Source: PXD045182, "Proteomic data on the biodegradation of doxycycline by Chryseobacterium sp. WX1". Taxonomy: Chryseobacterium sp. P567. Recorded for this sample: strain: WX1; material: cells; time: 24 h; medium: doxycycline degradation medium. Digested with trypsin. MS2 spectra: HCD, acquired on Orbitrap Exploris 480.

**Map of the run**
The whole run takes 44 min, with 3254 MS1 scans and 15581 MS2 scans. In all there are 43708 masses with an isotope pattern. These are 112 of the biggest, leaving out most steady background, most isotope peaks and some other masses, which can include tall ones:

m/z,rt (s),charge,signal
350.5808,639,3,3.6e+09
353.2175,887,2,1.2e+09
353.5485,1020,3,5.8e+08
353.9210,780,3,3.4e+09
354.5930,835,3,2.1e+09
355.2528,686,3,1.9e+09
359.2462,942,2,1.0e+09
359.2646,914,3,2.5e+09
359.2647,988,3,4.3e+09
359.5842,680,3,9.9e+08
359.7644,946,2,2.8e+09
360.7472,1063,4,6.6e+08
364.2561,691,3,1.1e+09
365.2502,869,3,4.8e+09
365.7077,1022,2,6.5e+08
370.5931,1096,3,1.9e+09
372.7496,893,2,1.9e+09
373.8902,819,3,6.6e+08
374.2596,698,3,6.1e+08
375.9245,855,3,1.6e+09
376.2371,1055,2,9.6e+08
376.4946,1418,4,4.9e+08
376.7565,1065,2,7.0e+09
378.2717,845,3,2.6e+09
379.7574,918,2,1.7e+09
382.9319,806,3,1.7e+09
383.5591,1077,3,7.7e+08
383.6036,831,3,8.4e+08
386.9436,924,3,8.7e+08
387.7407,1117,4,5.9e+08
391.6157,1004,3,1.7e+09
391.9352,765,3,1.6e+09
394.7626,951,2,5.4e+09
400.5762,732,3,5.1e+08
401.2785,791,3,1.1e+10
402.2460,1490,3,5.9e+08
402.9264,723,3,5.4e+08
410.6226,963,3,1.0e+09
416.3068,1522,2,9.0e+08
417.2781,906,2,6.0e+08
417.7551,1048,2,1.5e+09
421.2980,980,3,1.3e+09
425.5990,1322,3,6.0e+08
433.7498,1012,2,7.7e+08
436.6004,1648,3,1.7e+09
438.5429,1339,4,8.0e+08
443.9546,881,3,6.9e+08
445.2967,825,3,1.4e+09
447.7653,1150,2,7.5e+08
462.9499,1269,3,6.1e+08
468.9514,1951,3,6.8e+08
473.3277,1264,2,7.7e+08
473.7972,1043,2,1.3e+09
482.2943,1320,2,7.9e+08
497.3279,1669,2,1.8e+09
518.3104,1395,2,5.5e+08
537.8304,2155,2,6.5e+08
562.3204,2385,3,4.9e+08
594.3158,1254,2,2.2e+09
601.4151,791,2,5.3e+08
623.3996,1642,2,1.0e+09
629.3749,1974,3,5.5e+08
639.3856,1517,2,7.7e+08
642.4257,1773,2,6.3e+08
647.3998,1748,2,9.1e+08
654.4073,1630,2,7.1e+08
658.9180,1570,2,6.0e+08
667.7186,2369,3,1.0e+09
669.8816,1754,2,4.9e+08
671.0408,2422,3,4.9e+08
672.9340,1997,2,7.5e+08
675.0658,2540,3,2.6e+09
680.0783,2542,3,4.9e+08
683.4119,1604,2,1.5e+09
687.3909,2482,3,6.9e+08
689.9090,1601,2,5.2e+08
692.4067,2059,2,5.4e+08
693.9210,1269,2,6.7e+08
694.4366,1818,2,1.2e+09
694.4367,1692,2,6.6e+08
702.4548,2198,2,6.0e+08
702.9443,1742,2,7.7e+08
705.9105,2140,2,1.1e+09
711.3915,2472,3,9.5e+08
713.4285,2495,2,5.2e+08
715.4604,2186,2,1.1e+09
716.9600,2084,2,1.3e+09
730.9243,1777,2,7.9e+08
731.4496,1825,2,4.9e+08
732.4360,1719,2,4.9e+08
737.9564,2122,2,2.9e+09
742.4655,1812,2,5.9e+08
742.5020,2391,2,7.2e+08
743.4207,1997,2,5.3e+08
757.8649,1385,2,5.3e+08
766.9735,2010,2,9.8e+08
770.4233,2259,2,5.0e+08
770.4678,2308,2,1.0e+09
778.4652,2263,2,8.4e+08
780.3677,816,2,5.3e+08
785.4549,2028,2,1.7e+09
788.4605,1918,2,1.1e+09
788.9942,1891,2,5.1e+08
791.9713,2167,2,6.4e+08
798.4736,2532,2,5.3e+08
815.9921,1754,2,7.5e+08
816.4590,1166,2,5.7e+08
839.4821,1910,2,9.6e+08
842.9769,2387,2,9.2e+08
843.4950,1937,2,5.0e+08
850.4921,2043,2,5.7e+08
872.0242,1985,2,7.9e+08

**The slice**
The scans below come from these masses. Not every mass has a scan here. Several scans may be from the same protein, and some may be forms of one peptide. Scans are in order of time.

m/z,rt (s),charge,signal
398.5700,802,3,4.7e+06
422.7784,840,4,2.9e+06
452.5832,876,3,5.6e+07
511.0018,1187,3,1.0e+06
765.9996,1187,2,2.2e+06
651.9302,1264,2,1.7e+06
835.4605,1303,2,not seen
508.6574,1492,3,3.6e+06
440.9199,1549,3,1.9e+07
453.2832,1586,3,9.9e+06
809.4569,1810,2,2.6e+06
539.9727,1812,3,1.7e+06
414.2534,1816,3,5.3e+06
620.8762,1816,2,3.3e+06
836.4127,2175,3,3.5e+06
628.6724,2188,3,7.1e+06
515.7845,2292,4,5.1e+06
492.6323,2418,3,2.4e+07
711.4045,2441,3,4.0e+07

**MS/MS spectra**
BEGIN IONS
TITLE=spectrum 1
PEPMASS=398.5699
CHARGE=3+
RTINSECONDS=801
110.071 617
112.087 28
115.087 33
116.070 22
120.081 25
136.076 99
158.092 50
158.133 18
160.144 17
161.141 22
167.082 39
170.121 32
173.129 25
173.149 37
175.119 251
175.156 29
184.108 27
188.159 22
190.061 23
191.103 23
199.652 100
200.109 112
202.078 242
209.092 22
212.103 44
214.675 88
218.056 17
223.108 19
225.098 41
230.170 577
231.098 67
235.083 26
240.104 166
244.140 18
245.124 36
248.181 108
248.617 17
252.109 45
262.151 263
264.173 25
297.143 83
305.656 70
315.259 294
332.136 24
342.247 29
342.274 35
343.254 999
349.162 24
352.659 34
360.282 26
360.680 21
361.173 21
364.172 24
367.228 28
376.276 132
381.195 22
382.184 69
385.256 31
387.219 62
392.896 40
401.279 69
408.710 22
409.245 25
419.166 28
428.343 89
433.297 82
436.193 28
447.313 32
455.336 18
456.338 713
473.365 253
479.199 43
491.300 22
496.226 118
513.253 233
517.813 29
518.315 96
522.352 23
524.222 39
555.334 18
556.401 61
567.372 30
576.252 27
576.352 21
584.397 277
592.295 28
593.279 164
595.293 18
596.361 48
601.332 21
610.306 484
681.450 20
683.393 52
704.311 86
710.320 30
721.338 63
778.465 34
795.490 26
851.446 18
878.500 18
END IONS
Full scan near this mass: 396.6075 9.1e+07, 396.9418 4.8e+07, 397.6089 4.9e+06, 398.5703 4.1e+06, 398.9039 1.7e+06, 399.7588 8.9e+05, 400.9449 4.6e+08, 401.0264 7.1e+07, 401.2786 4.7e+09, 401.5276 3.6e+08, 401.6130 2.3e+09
Annotated peaks: {"110.071": "imm(H)", "112.087": "imm(R-NH3)", "158.092": "y1-NH3", "175.119": "y1", "184.108": "PN-CO internal", "191.103": "y3-H2O^2+", "200.109": "y3^2+", "212.103": "PN internal", "225.098": "HS internal", "230.170": "whole tag", "244.140": "y2-H2O", "245.124": "y2-NH3", "248.617": "y4-NH3^2+", "252.109": "NH internal", "262.151": "y2", "297.143": "y5-NH3^2+", "305.656": "y5^2+", "315.259": "a1", "343.254": "b1", "349.162": "PNH internal", "360.680": "y6-H2O^2+", "361.173": "y6-NH3^2+", "381.195": "y3-H2O", "382.184": "y3-NH3", "392.896": "p-NH3^3+", "428.343": "a2", "436.193": "PNHS internal", "456.338": "b2", "496.226": "y4-NH3", "513.253": "y4", "556.401": "a3", "567.372": "b3-NH3", "584.397": "b3", "592.295": "y5-H2O", "593.279": "y5-NH3", "610.306": "y5", "681.450": "b4", "721.338": "y6-NH3", "778.465": "b5-NH3", "795.490": "b5", "851.446": "y7"}
Sequence: (+229.16)-IIQPNHSR [0.99]
From: SPFH domain-containing protein (EG352_02365, A0A5R9PM51, Chryseobacterium indologenes)

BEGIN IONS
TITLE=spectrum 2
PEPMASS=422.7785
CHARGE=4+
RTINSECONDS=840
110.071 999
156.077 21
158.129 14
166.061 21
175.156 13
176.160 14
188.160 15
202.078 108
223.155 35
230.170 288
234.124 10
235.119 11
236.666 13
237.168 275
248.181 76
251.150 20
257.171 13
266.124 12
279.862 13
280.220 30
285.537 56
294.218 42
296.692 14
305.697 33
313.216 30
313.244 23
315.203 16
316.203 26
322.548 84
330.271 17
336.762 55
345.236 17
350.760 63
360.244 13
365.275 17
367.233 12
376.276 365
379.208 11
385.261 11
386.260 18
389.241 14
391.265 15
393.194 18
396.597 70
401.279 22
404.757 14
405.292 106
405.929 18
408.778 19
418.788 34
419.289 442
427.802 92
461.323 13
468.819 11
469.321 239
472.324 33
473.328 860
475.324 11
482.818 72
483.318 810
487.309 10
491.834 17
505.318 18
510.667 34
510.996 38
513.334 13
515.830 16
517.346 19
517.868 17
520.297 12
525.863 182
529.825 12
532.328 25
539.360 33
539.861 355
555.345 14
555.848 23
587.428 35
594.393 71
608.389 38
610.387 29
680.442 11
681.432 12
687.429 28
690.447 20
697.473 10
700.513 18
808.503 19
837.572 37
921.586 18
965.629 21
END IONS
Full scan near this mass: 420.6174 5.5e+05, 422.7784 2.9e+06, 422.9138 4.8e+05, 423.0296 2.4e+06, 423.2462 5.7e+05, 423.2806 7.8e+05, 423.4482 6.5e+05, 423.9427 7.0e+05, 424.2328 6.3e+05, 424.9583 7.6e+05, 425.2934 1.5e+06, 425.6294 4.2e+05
Annotated peaks: {"110.071": "imm(H)", "223.155": "IH-CO internal", "230.170": "whole tag", "235.119": "HP internal", "237.168": "y2^2+", "251.150": "IH internal", "266.124": "HQ internal", "279.862": "b3^3+", "294.218": "b1^2+", "305.697": "y3^2+", "322.548": "b4^3+", "350.760": "b2^2+", "360.244": "b5^3+", "376.276": "y1", "379.208": "IHQ internal", "405.929": "b6^3+", "419.289": "b3^2+", "473.328": "y2", "483.318": "b4^2+", "539.861": "b5^2+", "587.428": "b1", "608.389": "b6^2+", "610.387": "y3", "700.513": "b2", "837.572": "b3", "965.629": "b4"}
Sequence: (+229.16)-K(+229.16)IHQLHPK(+229.16) [0.99]
From: Arylamine N-acetyltransferase (EU348_09590, A0A411DM33, Chryseobacterium indologenes)

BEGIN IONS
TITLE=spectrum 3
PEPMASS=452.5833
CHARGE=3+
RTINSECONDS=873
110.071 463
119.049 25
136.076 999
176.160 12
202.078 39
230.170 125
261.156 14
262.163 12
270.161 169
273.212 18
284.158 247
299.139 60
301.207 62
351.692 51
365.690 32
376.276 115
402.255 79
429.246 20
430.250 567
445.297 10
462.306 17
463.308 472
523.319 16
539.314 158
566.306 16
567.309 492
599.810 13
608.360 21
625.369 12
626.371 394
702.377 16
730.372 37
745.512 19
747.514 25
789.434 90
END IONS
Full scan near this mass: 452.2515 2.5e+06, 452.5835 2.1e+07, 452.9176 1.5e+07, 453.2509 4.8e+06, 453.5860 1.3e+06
Annotated peaks: {"110.071": "imm(H)", "136.076": "imm(Y)", "230.170": "whole tag", "273.212": "a1", "284.158": "b3^2+", "301.207": "b1", "365.690": "b4^2+", "376.276": "y1", "402.255": "a2", "430.250": "b2", "445.297": "y2-H2O", "463.308": "y2", "539.314": "a3", "567.309": "b3", "608.360": "y3-H2O", "626.371": "y3", "702.377": "a4", "730.372": "b4", "789.434": "y4"}
Sequence: (+229.16)-AEHYYSK(+229.16) [0.99]
From: tRNA uridine(34) hydroxylase (trhO, A0A411DNT2, Chryseobacterium indologenes)

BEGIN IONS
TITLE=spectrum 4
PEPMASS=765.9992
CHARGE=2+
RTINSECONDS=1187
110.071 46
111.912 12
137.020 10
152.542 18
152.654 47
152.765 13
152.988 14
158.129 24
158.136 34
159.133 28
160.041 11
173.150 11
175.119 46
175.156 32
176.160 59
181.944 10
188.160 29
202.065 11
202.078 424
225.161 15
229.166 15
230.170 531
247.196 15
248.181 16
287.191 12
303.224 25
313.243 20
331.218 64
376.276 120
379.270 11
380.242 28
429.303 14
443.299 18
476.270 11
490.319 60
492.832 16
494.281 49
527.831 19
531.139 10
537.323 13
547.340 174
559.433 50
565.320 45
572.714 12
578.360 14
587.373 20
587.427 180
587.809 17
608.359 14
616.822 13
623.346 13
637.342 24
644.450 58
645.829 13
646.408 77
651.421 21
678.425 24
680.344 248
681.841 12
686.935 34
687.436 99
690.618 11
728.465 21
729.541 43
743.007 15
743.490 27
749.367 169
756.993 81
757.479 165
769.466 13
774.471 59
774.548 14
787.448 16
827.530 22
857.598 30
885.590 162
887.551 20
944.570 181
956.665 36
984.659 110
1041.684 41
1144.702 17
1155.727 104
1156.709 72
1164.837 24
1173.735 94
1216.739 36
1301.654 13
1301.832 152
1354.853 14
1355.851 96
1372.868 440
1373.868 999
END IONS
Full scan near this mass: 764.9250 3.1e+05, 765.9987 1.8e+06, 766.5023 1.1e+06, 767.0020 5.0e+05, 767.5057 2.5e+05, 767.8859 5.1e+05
Annotated peaks: {"230.170": "whole tag", "376.276": "y1", "443.299": "b4^2+", "490.319": "y2", "492.832": "b5^2+", "547.340": "y3", "559.433": "a1", "578.360": "b7^2+", "587.427": "b1", "644.450": "b2", "646.408": "y4", "729.541": "a3", "756.993": "p-H2O^2+", "757.479": "p-NH3^2+", "774.471": "y5", "857.598": "a4", "885.590": "b4", "887.551": "y6", "944.570": "y7", "956.665": "a5", "984.659": "b5", "1041.684": "b6", "1155.727": "b7"}
Sequence: (+229.16)-K(+229.16)GLQVGNK(+229.16) [0.99]
From: tRNA uridine(34) hydroxylase (trhO, A0A411DNT2, Chryseobacterium indologenes)

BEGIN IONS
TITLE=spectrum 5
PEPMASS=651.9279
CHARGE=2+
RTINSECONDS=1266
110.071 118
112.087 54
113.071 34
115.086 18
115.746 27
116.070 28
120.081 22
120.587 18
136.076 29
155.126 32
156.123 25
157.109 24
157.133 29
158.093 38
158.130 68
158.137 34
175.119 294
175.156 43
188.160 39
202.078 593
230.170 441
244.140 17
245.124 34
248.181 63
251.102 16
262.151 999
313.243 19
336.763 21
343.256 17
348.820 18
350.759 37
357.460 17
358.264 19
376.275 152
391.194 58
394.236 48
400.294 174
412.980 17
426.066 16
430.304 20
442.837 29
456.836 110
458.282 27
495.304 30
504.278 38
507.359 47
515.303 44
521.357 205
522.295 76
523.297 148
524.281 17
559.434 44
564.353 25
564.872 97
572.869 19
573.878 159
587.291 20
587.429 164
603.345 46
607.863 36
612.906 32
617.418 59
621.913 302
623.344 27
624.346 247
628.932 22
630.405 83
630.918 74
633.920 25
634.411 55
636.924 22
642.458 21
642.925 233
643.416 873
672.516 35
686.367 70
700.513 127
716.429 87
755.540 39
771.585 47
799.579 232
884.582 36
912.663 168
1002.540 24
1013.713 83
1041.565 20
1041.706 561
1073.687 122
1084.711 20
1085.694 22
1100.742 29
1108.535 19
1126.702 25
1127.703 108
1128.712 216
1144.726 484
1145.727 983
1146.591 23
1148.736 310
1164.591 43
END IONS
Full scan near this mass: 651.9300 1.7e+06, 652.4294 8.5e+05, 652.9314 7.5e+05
Annotated peaks: {"112.087": "imm(R-NH3)", "157.109": "y1-H2O", "158.093": "y1-NH3", "175.119": "y1", "230.170": "whole tag", "244.140": "y2-H2O", "245.124": "y2-NH3", "262.151": "y2", "391.194": "y3", "456.836": "b4^2+", "504.278": "y4", "521.357": "b5^2+", "559.434": "a1", "564.872": "b6^2+", "587.429": "b1", "603.345": "y5", "642.925": "p-H2O^2+", "643.416": "p-NH3^2+", "672.516": "a2", "700.513": "b2", "716.429": "y6", "771.585": "a3", "799.579": "b3", "912.663": "b4", "1013.713": "a5", "1041.706": "b5"}
Sequence: (+229.16)-K(+229.16)LVIESR [0.90]
From: Arylamine N-acetyltransferase (EU348_09590, A0A411DM33, Chryseobacterium indologenes)

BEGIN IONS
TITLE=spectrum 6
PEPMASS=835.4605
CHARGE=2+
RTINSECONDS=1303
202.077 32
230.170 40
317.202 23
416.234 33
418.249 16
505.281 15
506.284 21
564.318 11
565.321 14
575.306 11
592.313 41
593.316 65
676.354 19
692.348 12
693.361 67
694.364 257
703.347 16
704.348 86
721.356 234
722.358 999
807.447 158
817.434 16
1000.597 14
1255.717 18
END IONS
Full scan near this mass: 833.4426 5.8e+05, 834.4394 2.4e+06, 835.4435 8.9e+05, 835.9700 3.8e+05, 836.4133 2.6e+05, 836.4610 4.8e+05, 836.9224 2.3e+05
Annotated peaks: {"230.170": "whole tag", "704.348": "b5"}
Sequence: (+229.16)-QSGSDAVTVGYK(+229.16) [0.60] or something unlisted [0.40]
From: Uncharacterized protein (EU348_12900, A0A411DNS8, Chryseobacterium indologenes), if the peptide is right

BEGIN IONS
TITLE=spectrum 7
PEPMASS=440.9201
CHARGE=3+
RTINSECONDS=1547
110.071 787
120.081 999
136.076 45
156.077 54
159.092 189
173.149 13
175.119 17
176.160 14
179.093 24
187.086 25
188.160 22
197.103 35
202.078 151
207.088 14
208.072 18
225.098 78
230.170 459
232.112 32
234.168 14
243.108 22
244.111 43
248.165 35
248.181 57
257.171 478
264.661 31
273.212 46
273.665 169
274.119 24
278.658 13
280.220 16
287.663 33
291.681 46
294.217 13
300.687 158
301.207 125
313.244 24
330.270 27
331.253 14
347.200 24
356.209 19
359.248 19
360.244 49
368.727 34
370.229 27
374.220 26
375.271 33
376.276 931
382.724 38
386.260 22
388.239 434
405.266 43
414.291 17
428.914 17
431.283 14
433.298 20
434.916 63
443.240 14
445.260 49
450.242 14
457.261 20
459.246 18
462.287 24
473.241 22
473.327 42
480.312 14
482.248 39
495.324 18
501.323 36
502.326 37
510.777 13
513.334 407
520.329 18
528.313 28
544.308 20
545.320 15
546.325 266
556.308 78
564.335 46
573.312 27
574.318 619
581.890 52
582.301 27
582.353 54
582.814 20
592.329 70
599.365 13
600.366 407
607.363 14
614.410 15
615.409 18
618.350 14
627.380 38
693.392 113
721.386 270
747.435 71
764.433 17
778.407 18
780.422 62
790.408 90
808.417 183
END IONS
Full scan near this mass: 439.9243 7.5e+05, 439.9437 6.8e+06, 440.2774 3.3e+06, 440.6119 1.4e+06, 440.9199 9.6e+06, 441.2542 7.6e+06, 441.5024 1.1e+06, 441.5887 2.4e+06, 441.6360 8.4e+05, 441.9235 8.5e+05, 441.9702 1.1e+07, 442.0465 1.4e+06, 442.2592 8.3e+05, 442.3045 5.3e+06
Annotated peaks: {"110.071": "imm(H)", "120.081": "imm(F)", "159.092": "imm(W)", "197.103": "SH-CO internal", "207.088": "SH-H2O internal", "225.098": "SH internal", "230.170": "whole tag", "257.171": "y2^2+", "273.212": "a1", "274.119": "SW internal", "291.681": "y3-H2O^2+", "300.687": "y3^2+", "301.207": "b1", "359.248": "y1-NH3", "360.244": "a2", "370.229": "b2-H2O", "374.220": "y4^2+", "376.276": "y1", "388.239": "b2", "434.916": "p-H2O^3+", "473.241": "b6^2+", "495.324": "y2-H2O", "510.777": "y6^2+", "513.334": "y2", "546.325": "a3", "556.308": "b3-H2O", "574.318": "b3", "582.353": "y3-H2O", "600.366": "y3", "693.392": "a4", "721.386": "b4", "747.435": "y4", "780.422": "a5", "790.408": "b5-H2O", "808.417": "b5"}
Sequence: (+229.16)-ASWFSHK(+229.16) [0.98]
From: Glycoside hydrolase family 92 protein (EU348_17800, A0A411DRB9, Chryseobacterium indologenes)

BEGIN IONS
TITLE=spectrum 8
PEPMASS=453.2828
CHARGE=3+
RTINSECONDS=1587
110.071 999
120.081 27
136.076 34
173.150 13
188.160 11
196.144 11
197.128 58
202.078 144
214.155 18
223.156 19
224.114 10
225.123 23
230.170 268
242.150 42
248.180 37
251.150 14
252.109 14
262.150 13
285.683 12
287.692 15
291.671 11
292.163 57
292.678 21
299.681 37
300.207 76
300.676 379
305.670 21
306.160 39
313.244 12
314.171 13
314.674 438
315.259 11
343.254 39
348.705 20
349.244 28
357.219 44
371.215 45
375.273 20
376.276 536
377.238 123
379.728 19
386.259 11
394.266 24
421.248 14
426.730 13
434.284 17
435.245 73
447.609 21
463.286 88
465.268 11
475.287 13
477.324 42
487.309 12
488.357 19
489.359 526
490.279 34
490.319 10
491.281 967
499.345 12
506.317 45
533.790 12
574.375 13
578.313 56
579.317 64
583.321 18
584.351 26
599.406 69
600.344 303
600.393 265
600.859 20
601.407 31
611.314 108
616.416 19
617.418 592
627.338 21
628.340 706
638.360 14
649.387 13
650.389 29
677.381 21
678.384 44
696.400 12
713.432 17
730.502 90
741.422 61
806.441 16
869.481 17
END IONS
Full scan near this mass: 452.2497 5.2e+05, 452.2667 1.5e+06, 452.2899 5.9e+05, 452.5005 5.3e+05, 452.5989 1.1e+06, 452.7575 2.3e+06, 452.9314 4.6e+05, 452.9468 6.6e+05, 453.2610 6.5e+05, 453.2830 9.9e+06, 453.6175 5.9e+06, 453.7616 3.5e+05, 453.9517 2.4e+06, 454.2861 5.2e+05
Annotated peaks: {"110.071": "imm(H)", "120.081": "imm(F)", "214.155": "IQ-CO internal", "223.156": "HI-CO internal", "224.114": "NH-CO internal", "230.170": "whole tag", "242.150": "IQ internal", "251.150": "HI internal", "252.109": "NH internal", "305.670": "b3-H2O^2+", "306.160": "b3-NH3^2+", "314.674": "b3^2+", "349.244": "a1", "371.215": "b4^2+", "376.276": "y1", "377.238": "b1", "426.730": "b5-NH3^2+", "434.284": "y5^2+", "435.245": "b5^2+", "447.609": "p-NH3^3+", "463.286": "a2", "489.359": "y2", "491.281": "b2", "599.406": "y3-H2O", "600.344": "a3", "600.393": "y3-NH3", "611.314": "b3-NH3", "617.418": "y3", "628.340": "b3", "713.432": "a4", "730.502": "y4", "741.422": "b4", "869.481": "b5"}
Sequence: (+229.16)-FNHIQLK(+229.16) [0.99]
From: GLPGLI family protein (EU348_15355, A0A411DQ41, Chryseobacterium indologenes)

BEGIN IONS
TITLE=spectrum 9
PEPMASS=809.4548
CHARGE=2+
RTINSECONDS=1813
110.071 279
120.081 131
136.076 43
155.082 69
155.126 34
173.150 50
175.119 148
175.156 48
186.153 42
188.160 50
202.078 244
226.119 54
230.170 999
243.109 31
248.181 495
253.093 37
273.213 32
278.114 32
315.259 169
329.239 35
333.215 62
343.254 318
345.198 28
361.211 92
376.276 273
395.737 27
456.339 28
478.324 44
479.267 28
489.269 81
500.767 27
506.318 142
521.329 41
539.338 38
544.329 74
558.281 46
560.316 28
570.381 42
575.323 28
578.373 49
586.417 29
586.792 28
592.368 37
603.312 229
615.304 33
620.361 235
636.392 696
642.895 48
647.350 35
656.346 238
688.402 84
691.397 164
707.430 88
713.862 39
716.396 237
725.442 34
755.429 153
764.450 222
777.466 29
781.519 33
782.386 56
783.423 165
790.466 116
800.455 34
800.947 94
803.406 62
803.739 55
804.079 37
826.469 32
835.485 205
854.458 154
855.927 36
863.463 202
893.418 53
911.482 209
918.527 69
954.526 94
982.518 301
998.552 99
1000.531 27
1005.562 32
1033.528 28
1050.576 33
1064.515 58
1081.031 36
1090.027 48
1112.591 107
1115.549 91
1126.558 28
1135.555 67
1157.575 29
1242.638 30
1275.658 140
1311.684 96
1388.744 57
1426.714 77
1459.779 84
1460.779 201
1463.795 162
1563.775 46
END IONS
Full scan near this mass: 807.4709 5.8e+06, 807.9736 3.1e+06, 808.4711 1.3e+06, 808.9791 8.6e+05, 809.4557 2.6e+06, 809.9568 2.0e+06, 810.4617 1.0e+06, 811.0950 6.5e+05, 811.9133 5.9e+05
Annotated peaks: {"136.076": "imm(Y)", "226.119": "GAP internal", "230.170": "whole tag", "315.259": "a1", "343.254": "b1", "376.276": "y1", "478.324": "a2", "506.318": "b2", "521.329": "y2-H2O", "539.338": "y2", "592.368": "a3", "620.361": "b3", "636.392": "y3", "707.430": "y4", "755.429": "a4", "764.450": "y5", "783.423": "b4", "800.455": "p-H2O^2+", "800.947": "p-NH3^2+", "826.469": "a5", "835.485": "y6", "854.458": "b5", "911.482": "b6", "954.526": "a7", "982.518": "b7", "998.552": "y7", "1112.591": "y8", "1242.638": "b9", "1275.658": "y9"}
Sequence: (+229.16)-LYNYAGAPYK(+229.16) [0.99]
From: Glycoside hydrolase family 92 protein (EU348_17800, A0A411DRB9, Chryseobacterium indologenes)

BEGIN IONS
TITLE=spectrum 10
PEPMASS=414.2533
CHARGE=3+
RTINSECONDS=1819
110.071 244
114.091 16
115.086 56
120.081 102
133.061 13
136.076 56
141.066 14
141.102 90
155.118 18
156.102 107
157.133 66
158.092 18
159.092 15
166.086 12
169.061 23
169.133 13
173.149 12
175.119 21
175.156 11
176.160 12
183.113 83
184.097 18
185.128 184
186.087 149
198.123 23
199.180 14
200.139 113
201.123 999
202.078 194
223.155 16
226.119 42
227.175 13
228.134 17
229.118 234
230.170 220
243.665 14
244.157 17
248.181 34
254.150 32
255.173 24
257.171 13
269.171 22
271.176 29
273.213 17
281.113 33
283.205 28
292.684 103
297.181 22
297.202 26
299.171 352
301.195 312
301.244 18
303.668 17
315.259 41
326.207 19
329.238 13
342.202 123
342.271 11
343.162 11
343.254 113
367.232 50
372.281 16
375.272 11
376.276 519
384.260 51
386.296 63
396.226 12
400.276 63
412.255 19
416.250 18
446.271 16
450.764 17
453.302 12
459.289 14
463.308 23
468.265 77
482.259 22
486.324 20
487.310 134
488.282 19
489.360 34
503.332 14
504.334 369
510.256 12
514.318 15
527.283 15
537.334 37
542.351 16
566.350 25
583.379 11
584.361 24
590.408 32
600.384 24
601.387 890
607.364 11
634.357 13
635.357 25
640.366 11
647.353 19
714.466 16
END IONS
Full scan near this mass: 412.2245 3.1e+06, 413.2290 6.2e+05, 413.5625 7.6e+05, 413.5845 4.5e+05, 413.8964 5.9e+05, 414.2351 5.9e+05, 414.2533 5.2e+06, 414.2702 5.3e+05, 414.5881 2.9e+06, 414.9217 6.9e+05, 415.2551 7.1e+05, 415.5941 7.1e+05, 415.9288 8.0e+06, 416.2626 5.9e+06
Annotated peaks: {"157.133": "LA-CO internal", "158.092": "AN-CO internal", "185.128": "LA internal", "186.087": "AN internal", "198.123": "PQ-CO internal", "199.180": "IL-CO internal", "200.139": "NI-CO internal", "201.123": "a2", "226.119": "PQ internal", "227.175": "IL internal", "228.134": "NI internal", "229.118": "b2", "230.170": "whole tag", "244.157": "y2-NH3^2+", "292.684": "y3-NH3^2+", "299.171": "LAN internal", "301.195": "y3^2+", "342.202": "b3", "376.276": "y1", "396.226": "ANIP internal", "412.255": "ILAN internal", "486.324": "y2-H2O", "487.310": "y2-NH3", "504.334": "y2", "510.256": "b5-NH3", "527.283": "b5", "583.379": "y3-H2O", "584.361": "y3-NH3", "601.387": "y3", "640.366": "b6", "714.466": "y4"}
Sequence: DILANIPQK(+229.16) [0.99]
From: Cytosol non-specific dipeptidase (EU348_15410, A0A411DQ37, Chryseobacterium indologenes)

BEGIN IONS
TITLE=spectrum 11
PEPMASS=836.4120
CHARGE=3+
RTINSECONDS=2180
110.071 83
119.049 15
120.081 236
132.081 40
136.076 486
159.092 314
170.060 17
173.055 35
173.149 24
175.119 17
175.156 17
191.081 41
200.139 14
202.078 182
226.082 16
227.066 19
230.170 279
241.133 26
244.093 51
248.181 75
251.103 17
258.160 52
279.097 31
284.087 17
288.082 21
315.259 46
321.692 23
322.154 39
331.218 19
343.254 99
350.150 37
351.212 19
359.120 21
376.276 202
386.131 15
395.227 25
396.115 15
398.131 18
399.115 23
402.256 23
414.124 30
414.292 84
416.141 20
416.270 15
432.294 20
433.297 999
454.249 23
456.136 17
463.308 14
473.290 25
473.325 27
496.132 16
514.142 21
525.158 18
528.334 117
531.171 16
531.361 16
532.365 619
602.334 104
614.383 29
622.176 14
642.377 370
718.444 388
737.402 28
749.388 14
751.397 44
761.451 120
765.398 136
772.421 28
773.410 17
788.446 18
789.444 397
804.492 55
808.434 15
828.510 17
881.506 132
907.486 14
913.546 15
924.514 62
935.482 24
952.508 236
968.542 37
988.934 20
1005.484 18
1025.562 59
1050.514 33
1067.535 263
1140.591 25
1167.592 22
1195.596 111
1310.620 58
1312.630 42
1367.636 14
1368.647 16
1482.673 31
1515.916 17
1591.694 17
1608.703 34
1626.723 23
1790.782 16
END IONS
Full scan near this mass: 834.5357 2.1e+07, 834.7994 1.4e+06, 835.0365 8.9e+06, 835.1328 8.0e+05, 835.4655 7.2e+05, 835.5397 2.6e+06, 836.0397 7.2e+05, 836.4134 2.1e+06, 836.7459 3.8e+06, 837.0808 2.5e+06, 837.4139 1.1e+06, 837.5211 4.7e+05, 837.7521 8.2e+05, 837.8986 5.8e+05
Annotated peaks: {"120.081": "imm(F)", "136.076": "imm(Y)", "159.092": "imm(W)", "173.055": "N(+0.98)G internal", "230.170": "whole tag", "244.093": "DQ internal", "251.103": "SY internal", "279.097": "YD internal", "288.082": "N(+0.98)GD internal", "315.259": "a1", "322.154": "YW-CO internal", "343.254": "b1", "350.150": "YW internal", "351.212": "y4-NH3^2+", "359.120": "DQN(+0.98) internal", "376.276": "y1", "414.292": "b2", "416.141": "DQN(+0.98)G internal", "416.270": "y2-NH3", "433.297": "y2", "528.334": "b3", "532.365": "y3", "614.383": "a4", "642.377": "b4", "718.444": "y4", "761.451": "a5", "772.421": "b5-NH3", "789.444": "b5", "881.506": "y5", "924.514": "a6", "935.482": "b6-NH3", "952.508": "b6", "968.542": "y6", "1025.562": "y7", "1050.514": "b7-NH3", "1067.535": "b7", "1140.591": "y8", "1167.592": "a8", "1195.596": "b8", "1310.620": "b9", "1312.630": "y10", "1367.636": "b10", "1368.647": "b10 M+1", "1482.673": "b11", "1608.703": "b13-H2O", "1626.723": "b13"}
Sequence: (+229.16)-LANNFYDQN(+0.98)GDGSYWVGK(+229.16) [0.99]
From: Cell surface protein (EU348_12565, A0A411DNN1, Chryseobacterium indologenes)

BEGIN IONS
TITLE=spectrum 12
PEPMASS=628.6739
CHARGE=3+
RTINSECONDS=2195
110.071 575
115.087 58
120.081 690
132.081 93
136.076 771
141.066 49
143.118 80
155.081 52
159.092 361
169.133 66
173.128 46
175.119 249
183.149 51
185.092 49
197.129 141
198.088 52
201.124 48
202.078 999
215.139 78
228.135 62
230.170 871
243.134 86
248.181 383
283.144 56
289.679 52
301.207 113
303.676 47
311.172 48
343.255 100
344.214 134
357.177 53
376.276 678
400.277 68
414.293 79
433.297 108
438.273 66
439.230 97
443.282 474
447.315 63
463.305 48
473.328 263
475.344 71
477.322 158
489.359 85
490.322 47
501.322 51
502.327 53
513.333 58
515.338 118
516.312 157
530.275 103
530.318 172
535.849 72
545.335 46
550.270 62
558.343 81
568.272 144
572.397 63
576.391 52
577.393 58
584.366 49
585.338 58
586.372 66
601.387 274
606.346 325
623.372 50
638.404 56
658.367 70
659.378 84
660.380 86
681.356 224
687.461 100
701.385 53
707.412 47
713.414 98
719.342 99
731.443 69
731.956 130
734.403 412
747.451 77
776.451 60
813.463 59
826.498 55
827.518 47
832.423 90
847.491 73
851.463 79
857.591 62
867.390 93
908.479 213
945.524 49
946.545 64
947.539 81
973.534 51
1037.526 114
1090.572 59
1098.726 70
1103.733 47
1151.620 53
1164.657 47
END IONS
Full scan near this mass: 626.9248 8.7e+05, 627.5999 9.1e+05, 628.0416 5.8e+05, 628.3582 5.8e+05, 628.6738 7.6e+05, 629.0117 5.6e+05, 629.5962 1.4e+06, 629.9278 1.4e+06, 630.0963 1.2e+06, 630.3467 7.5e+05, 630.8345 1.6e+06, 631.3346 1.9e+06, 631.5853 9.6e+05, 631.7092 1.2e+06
Annotated peaks: {"136.076": "imm(Y)", "175.119": "y1", "228.135": "GGI internal", "230.170": "whole tag", "344.214": "b1", "357.177": "LEGG internal", "439.230": "y3", "443.282": "b2", "568.272": "y4", "606.346": "b3", "681.356": "y5", "734.403": "b4", "847.491": "b5", "851.463": "y7", "908.479": "y8", "1037.526": "y9", "1090.572": "b8"}
Sequence: (+229.16)-NVYQLEGGIIEYTR [0.99]
From: tRNA uridine(34) hydroxylase (trhO, A0A411DNT2, Chryseobacterium indologenes)

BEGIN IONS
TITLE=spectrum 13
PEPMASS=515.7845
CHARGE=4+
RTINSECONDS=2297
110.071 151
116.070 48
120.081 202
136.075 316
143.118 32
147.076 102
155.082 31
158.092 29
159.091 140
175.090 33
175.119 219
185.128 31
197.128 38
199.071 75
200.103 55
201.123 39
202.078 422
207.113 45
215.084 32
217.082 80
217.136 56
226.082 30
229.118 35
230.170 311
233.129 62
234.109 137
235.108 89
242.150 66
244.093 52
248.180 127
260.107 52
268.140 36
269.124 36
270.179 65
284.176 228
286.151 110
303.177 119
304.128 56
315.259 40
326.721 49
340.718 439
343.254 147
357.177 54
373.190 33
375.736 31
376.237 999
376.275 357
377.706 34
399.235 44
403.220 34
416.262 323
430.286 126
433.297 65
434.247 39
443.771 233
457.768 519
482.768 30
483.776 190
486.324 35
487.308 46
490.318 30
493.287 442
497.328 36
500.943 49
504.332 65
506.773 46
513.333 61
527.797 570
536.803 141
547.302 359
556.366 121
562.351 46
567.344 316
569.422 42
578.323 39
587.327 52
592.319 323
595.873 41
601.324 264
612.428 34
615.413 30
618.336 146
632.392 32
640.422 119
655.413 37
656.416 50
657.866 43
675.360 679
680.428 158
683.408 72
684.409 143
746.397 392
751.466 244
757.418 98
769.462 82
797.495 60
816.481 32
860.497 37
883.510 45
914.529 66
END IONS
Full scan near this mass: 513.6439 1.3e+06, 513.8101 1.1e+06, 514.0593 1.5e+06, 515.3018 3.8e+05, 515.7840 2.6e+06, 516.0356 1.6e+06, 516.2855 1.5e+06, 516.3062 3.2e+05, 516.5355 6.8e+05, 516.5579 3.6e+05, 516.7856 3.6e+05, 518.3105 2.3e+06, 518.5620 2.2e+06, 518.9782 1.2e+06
Annotated peaks: {"110.071": "imm(H)", "136.075": "imm(Y)", "158.092": "y1-NH3", "175.119": "y1", "185.128": "LA internal", "199.071": "SE-H2O internal", "200.103": "AGA internal", "207.113": "AY-CO internal", "217.082": "SE internal", "230.170": "whole tag", "235.108": "AY internal", "242.150": "LQ internal", "260.107": "GAM internal", "284.176": "b3^2+", "286.151": "y2-NH3", "303.177": "y2", "315.259": "a1", "340.718": "b4^2+", "343.254": "b1", "373.190": "MLQ internal", "376.237": "b5^2+", "399.235": "y3-NH3", "416.262": "y3", "430.286": "b2", "457.768": "b6^2+", "493.287": "b7^2+", "527.797": "b8-H2O^2+", "536.803": "b8^2+", "547.302": "y4", "567.344": "b3", "592.319": "b9-H2O^2+", "601.324": "b9^2+", "618.336": "y5", "657.866": "b10^2+", "675.360": "y6", "680.428": "b4", "746.397": "y7", "751.466": "b5", "757.418": "b13^2+", "914.529": "b6"}
Sequence: (+229.16)-ISHLAYASEIAGAMLQR [0.99]
From: SPFH domain-containing protein (EG352_02365, A0A5R9PM51, Chryseobacterium indologenes)

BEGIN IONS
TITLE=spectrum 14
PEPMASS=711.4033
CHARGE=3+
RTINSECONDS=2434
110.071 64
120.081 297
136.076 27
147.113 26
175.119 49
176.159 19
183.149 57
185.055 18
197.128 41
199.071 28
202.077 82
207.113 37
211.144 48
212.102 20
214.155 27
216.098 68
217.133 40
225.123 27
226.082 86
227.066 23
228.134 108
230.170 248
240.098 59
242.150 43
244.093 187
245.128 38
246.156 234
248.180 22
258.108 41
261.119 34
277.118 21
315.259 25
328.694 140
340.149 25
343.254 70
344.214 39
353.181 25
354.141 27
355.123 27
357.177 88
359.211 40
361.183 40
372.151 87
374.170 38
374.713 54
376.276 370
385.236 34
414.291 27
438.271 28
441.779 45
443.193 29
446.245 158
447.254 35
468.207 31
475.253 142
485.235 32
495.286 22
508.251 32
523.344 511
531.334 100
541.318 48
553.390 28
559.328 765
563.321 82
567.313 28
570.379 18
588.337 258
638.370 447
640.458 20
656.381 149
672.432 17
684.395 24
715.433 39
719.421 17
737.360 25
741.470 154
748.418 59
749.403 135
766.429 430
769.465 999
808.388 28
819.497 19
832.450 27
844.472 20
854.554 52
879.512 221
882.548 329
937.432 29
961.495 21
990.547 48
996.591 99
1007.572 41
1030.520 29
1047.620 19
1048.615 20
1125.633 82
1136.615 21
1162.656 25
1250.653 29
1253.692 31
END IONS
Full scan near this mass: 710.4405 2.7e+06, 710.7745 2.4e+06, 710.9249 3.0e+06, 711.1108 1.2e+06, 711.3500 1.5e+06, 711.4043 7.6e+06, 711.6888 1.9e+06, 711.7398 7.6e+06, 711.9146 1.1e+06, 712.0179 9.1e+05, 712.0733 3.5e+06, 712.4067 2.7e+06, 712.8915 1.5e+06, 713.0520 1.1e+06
Annotated peaks: {"120.081": "imm(F)", "183.149": "LP-CO internal", "211.144": "LP internal", "214.155": "QL-CO internal", "216.098": "NE-CO internal", "226.082": "NE-H2O internal", "228.134": "IN internal", "230.170": "whole tag", "240.098": "EQ-H2O internal", "242.150": "QL internal", "244.093": "NE internal", "258.108": "EQ internal", "354.141": "NEQ-H2O internal", "357.177": "INE internal", "359.211": "b1", "372.151": "NEQ internal", "374.713": "y4-H2O^2+", "376.276": "y1", "438.271": "PIIN internal", "446.245": "b2", "485.235": "INEQ internal", "495.286": "y6-H2O^2+", "523.344": "y2", "531.334": "a3", "541.318": "b3-H2O", "559.328": "b3", "567.313": "PIINE internal", "638.370": "y3", "656.381": "b4", "741.470": "a5", "748.418": "y4-H2O", "749.403": "y4-NH3", "766.429": "y4", "769.465": "b5", "854.554": "a6", "879.512": "y5", "882.548": "b6", "990.547": "y6-NH3", "996.591": "b7", "1007.572": "y6", "1125.633": "b8", "1136.615": "y7", "1250.653": "y8", "1253.692": "b9"}
Sequence: (+229.16)-ESLPIINEQLQDFK(+229.16) [0.99]
From: tRNA uridine(34) hydroxylase (trhO, A0A411DNT2, Chryseobacterium indologenes)

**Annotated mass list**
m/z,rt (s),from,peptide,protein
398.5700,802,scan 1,(+229.16)-IIQPNHSR,SPFH domain-containing protein (A0A5R9PM51)
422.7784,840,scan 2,(+229.16)-K(+229.16)IHQLHPK(+229.16),Arylamine N-acetyltransferase (A0A411DM33)
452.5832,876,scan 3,(+229.16)-AEHYYSK(+229.16),trhO
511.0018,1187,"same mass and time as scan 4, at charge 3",(+229.16)-K(+229.16)GLQVGNK(+229.16),trhO
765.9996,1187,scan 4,(+229.16)-K(+229.16)GLQVGNK(+229.16),trhO
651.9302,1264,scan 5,(+229.16)-K(+229.16)LVIESR,Arylamine N-acetyltransferase (A0A411DM33)
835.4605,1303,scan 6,(+229.16)-QSGSDAVTVGYK(+229.16) (uncertain),"Uncharacterized protein (A0A411DNS8), if the peptide is right"
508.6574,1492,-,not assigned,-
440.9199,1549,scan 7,(+229.16)-ASWFSHK(+229.16),Glycoside hydrolase family 92 protein (A0A411DRB9)
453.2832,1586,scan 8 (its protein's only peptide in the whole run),(+229.16)-FNHIQLK(+229.16),GLPGLI family protein (A0A411DQ41) (rests on one peptide)
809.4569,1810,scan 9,(+229.16)-LYNYAGAPYK(+229.16),Glycoside hydrolase family 92 protein (A0A411DRB9)
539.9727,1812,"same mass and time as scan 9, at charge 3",(+229.16)-LYNYAGAPYK(+229.16),Glycoside hydrolase family 92 protein (A0A411DRB9)
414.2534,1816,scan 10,DILANIPQK(+229.16),Cytosol non-specific dipeptidase (A0A411DQ37)
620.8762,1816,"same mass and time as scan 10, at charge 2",DILANIPQK(+229.16),Cytosol non-specific dipeptidase (A0A411DQ37)
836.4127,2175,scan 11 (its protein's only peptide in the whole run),(+229.16)-LANNFYDQN(+0.98)GDGSYWVGK(+229.16),Cell surface protein (A0A411DNN1) (rests on one peptide)
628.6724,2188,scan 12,(+229.16)-NVYQLEGGIIEYTR,trhO
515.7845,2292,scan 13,(+229.16)-ISHLAYASEIAGAMLQR,SPFH domain-containing protein (A0A5R9PM51)
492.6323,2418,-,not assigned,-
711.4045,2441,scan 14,(+229.16)-ESLPIINEQLQDFK(+229.16),trhO

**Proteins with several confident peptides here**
- Scans 1 and 13: 2 peptides of SPFH domain-containing protein (EG352_02365, A0A5R9PM51, Chryseobacterium indologenes). These scans cover residues 58-65 and 203-219 of its 288 residues.
- Scans 2 and 5: 2 peptides of Arylamine N-acetyltransferase (EU348_09590, A0A411DM33, Chryseobacterium indologenes). These scans cover residues 6-13 and 38-44 of its 245 residues.
- Scans 3, 4, 12 and 14: 4 peptides of tRNA uridine(34) hydroxylase (trhO, A0A411DNT2, Chryseobacterium indologenes). These scans cover residues 177-190, 219-232, 322-329 and 374-380 of its 453 residues.
- Scans 7 and 9: 2 peptides of Glycoside hydrolase family 92 protein (EU348_17800, A0A411DRB9, Chryseobacterium indologenes). These scans cover residues 113-119 and 611-620 of its 760 residues.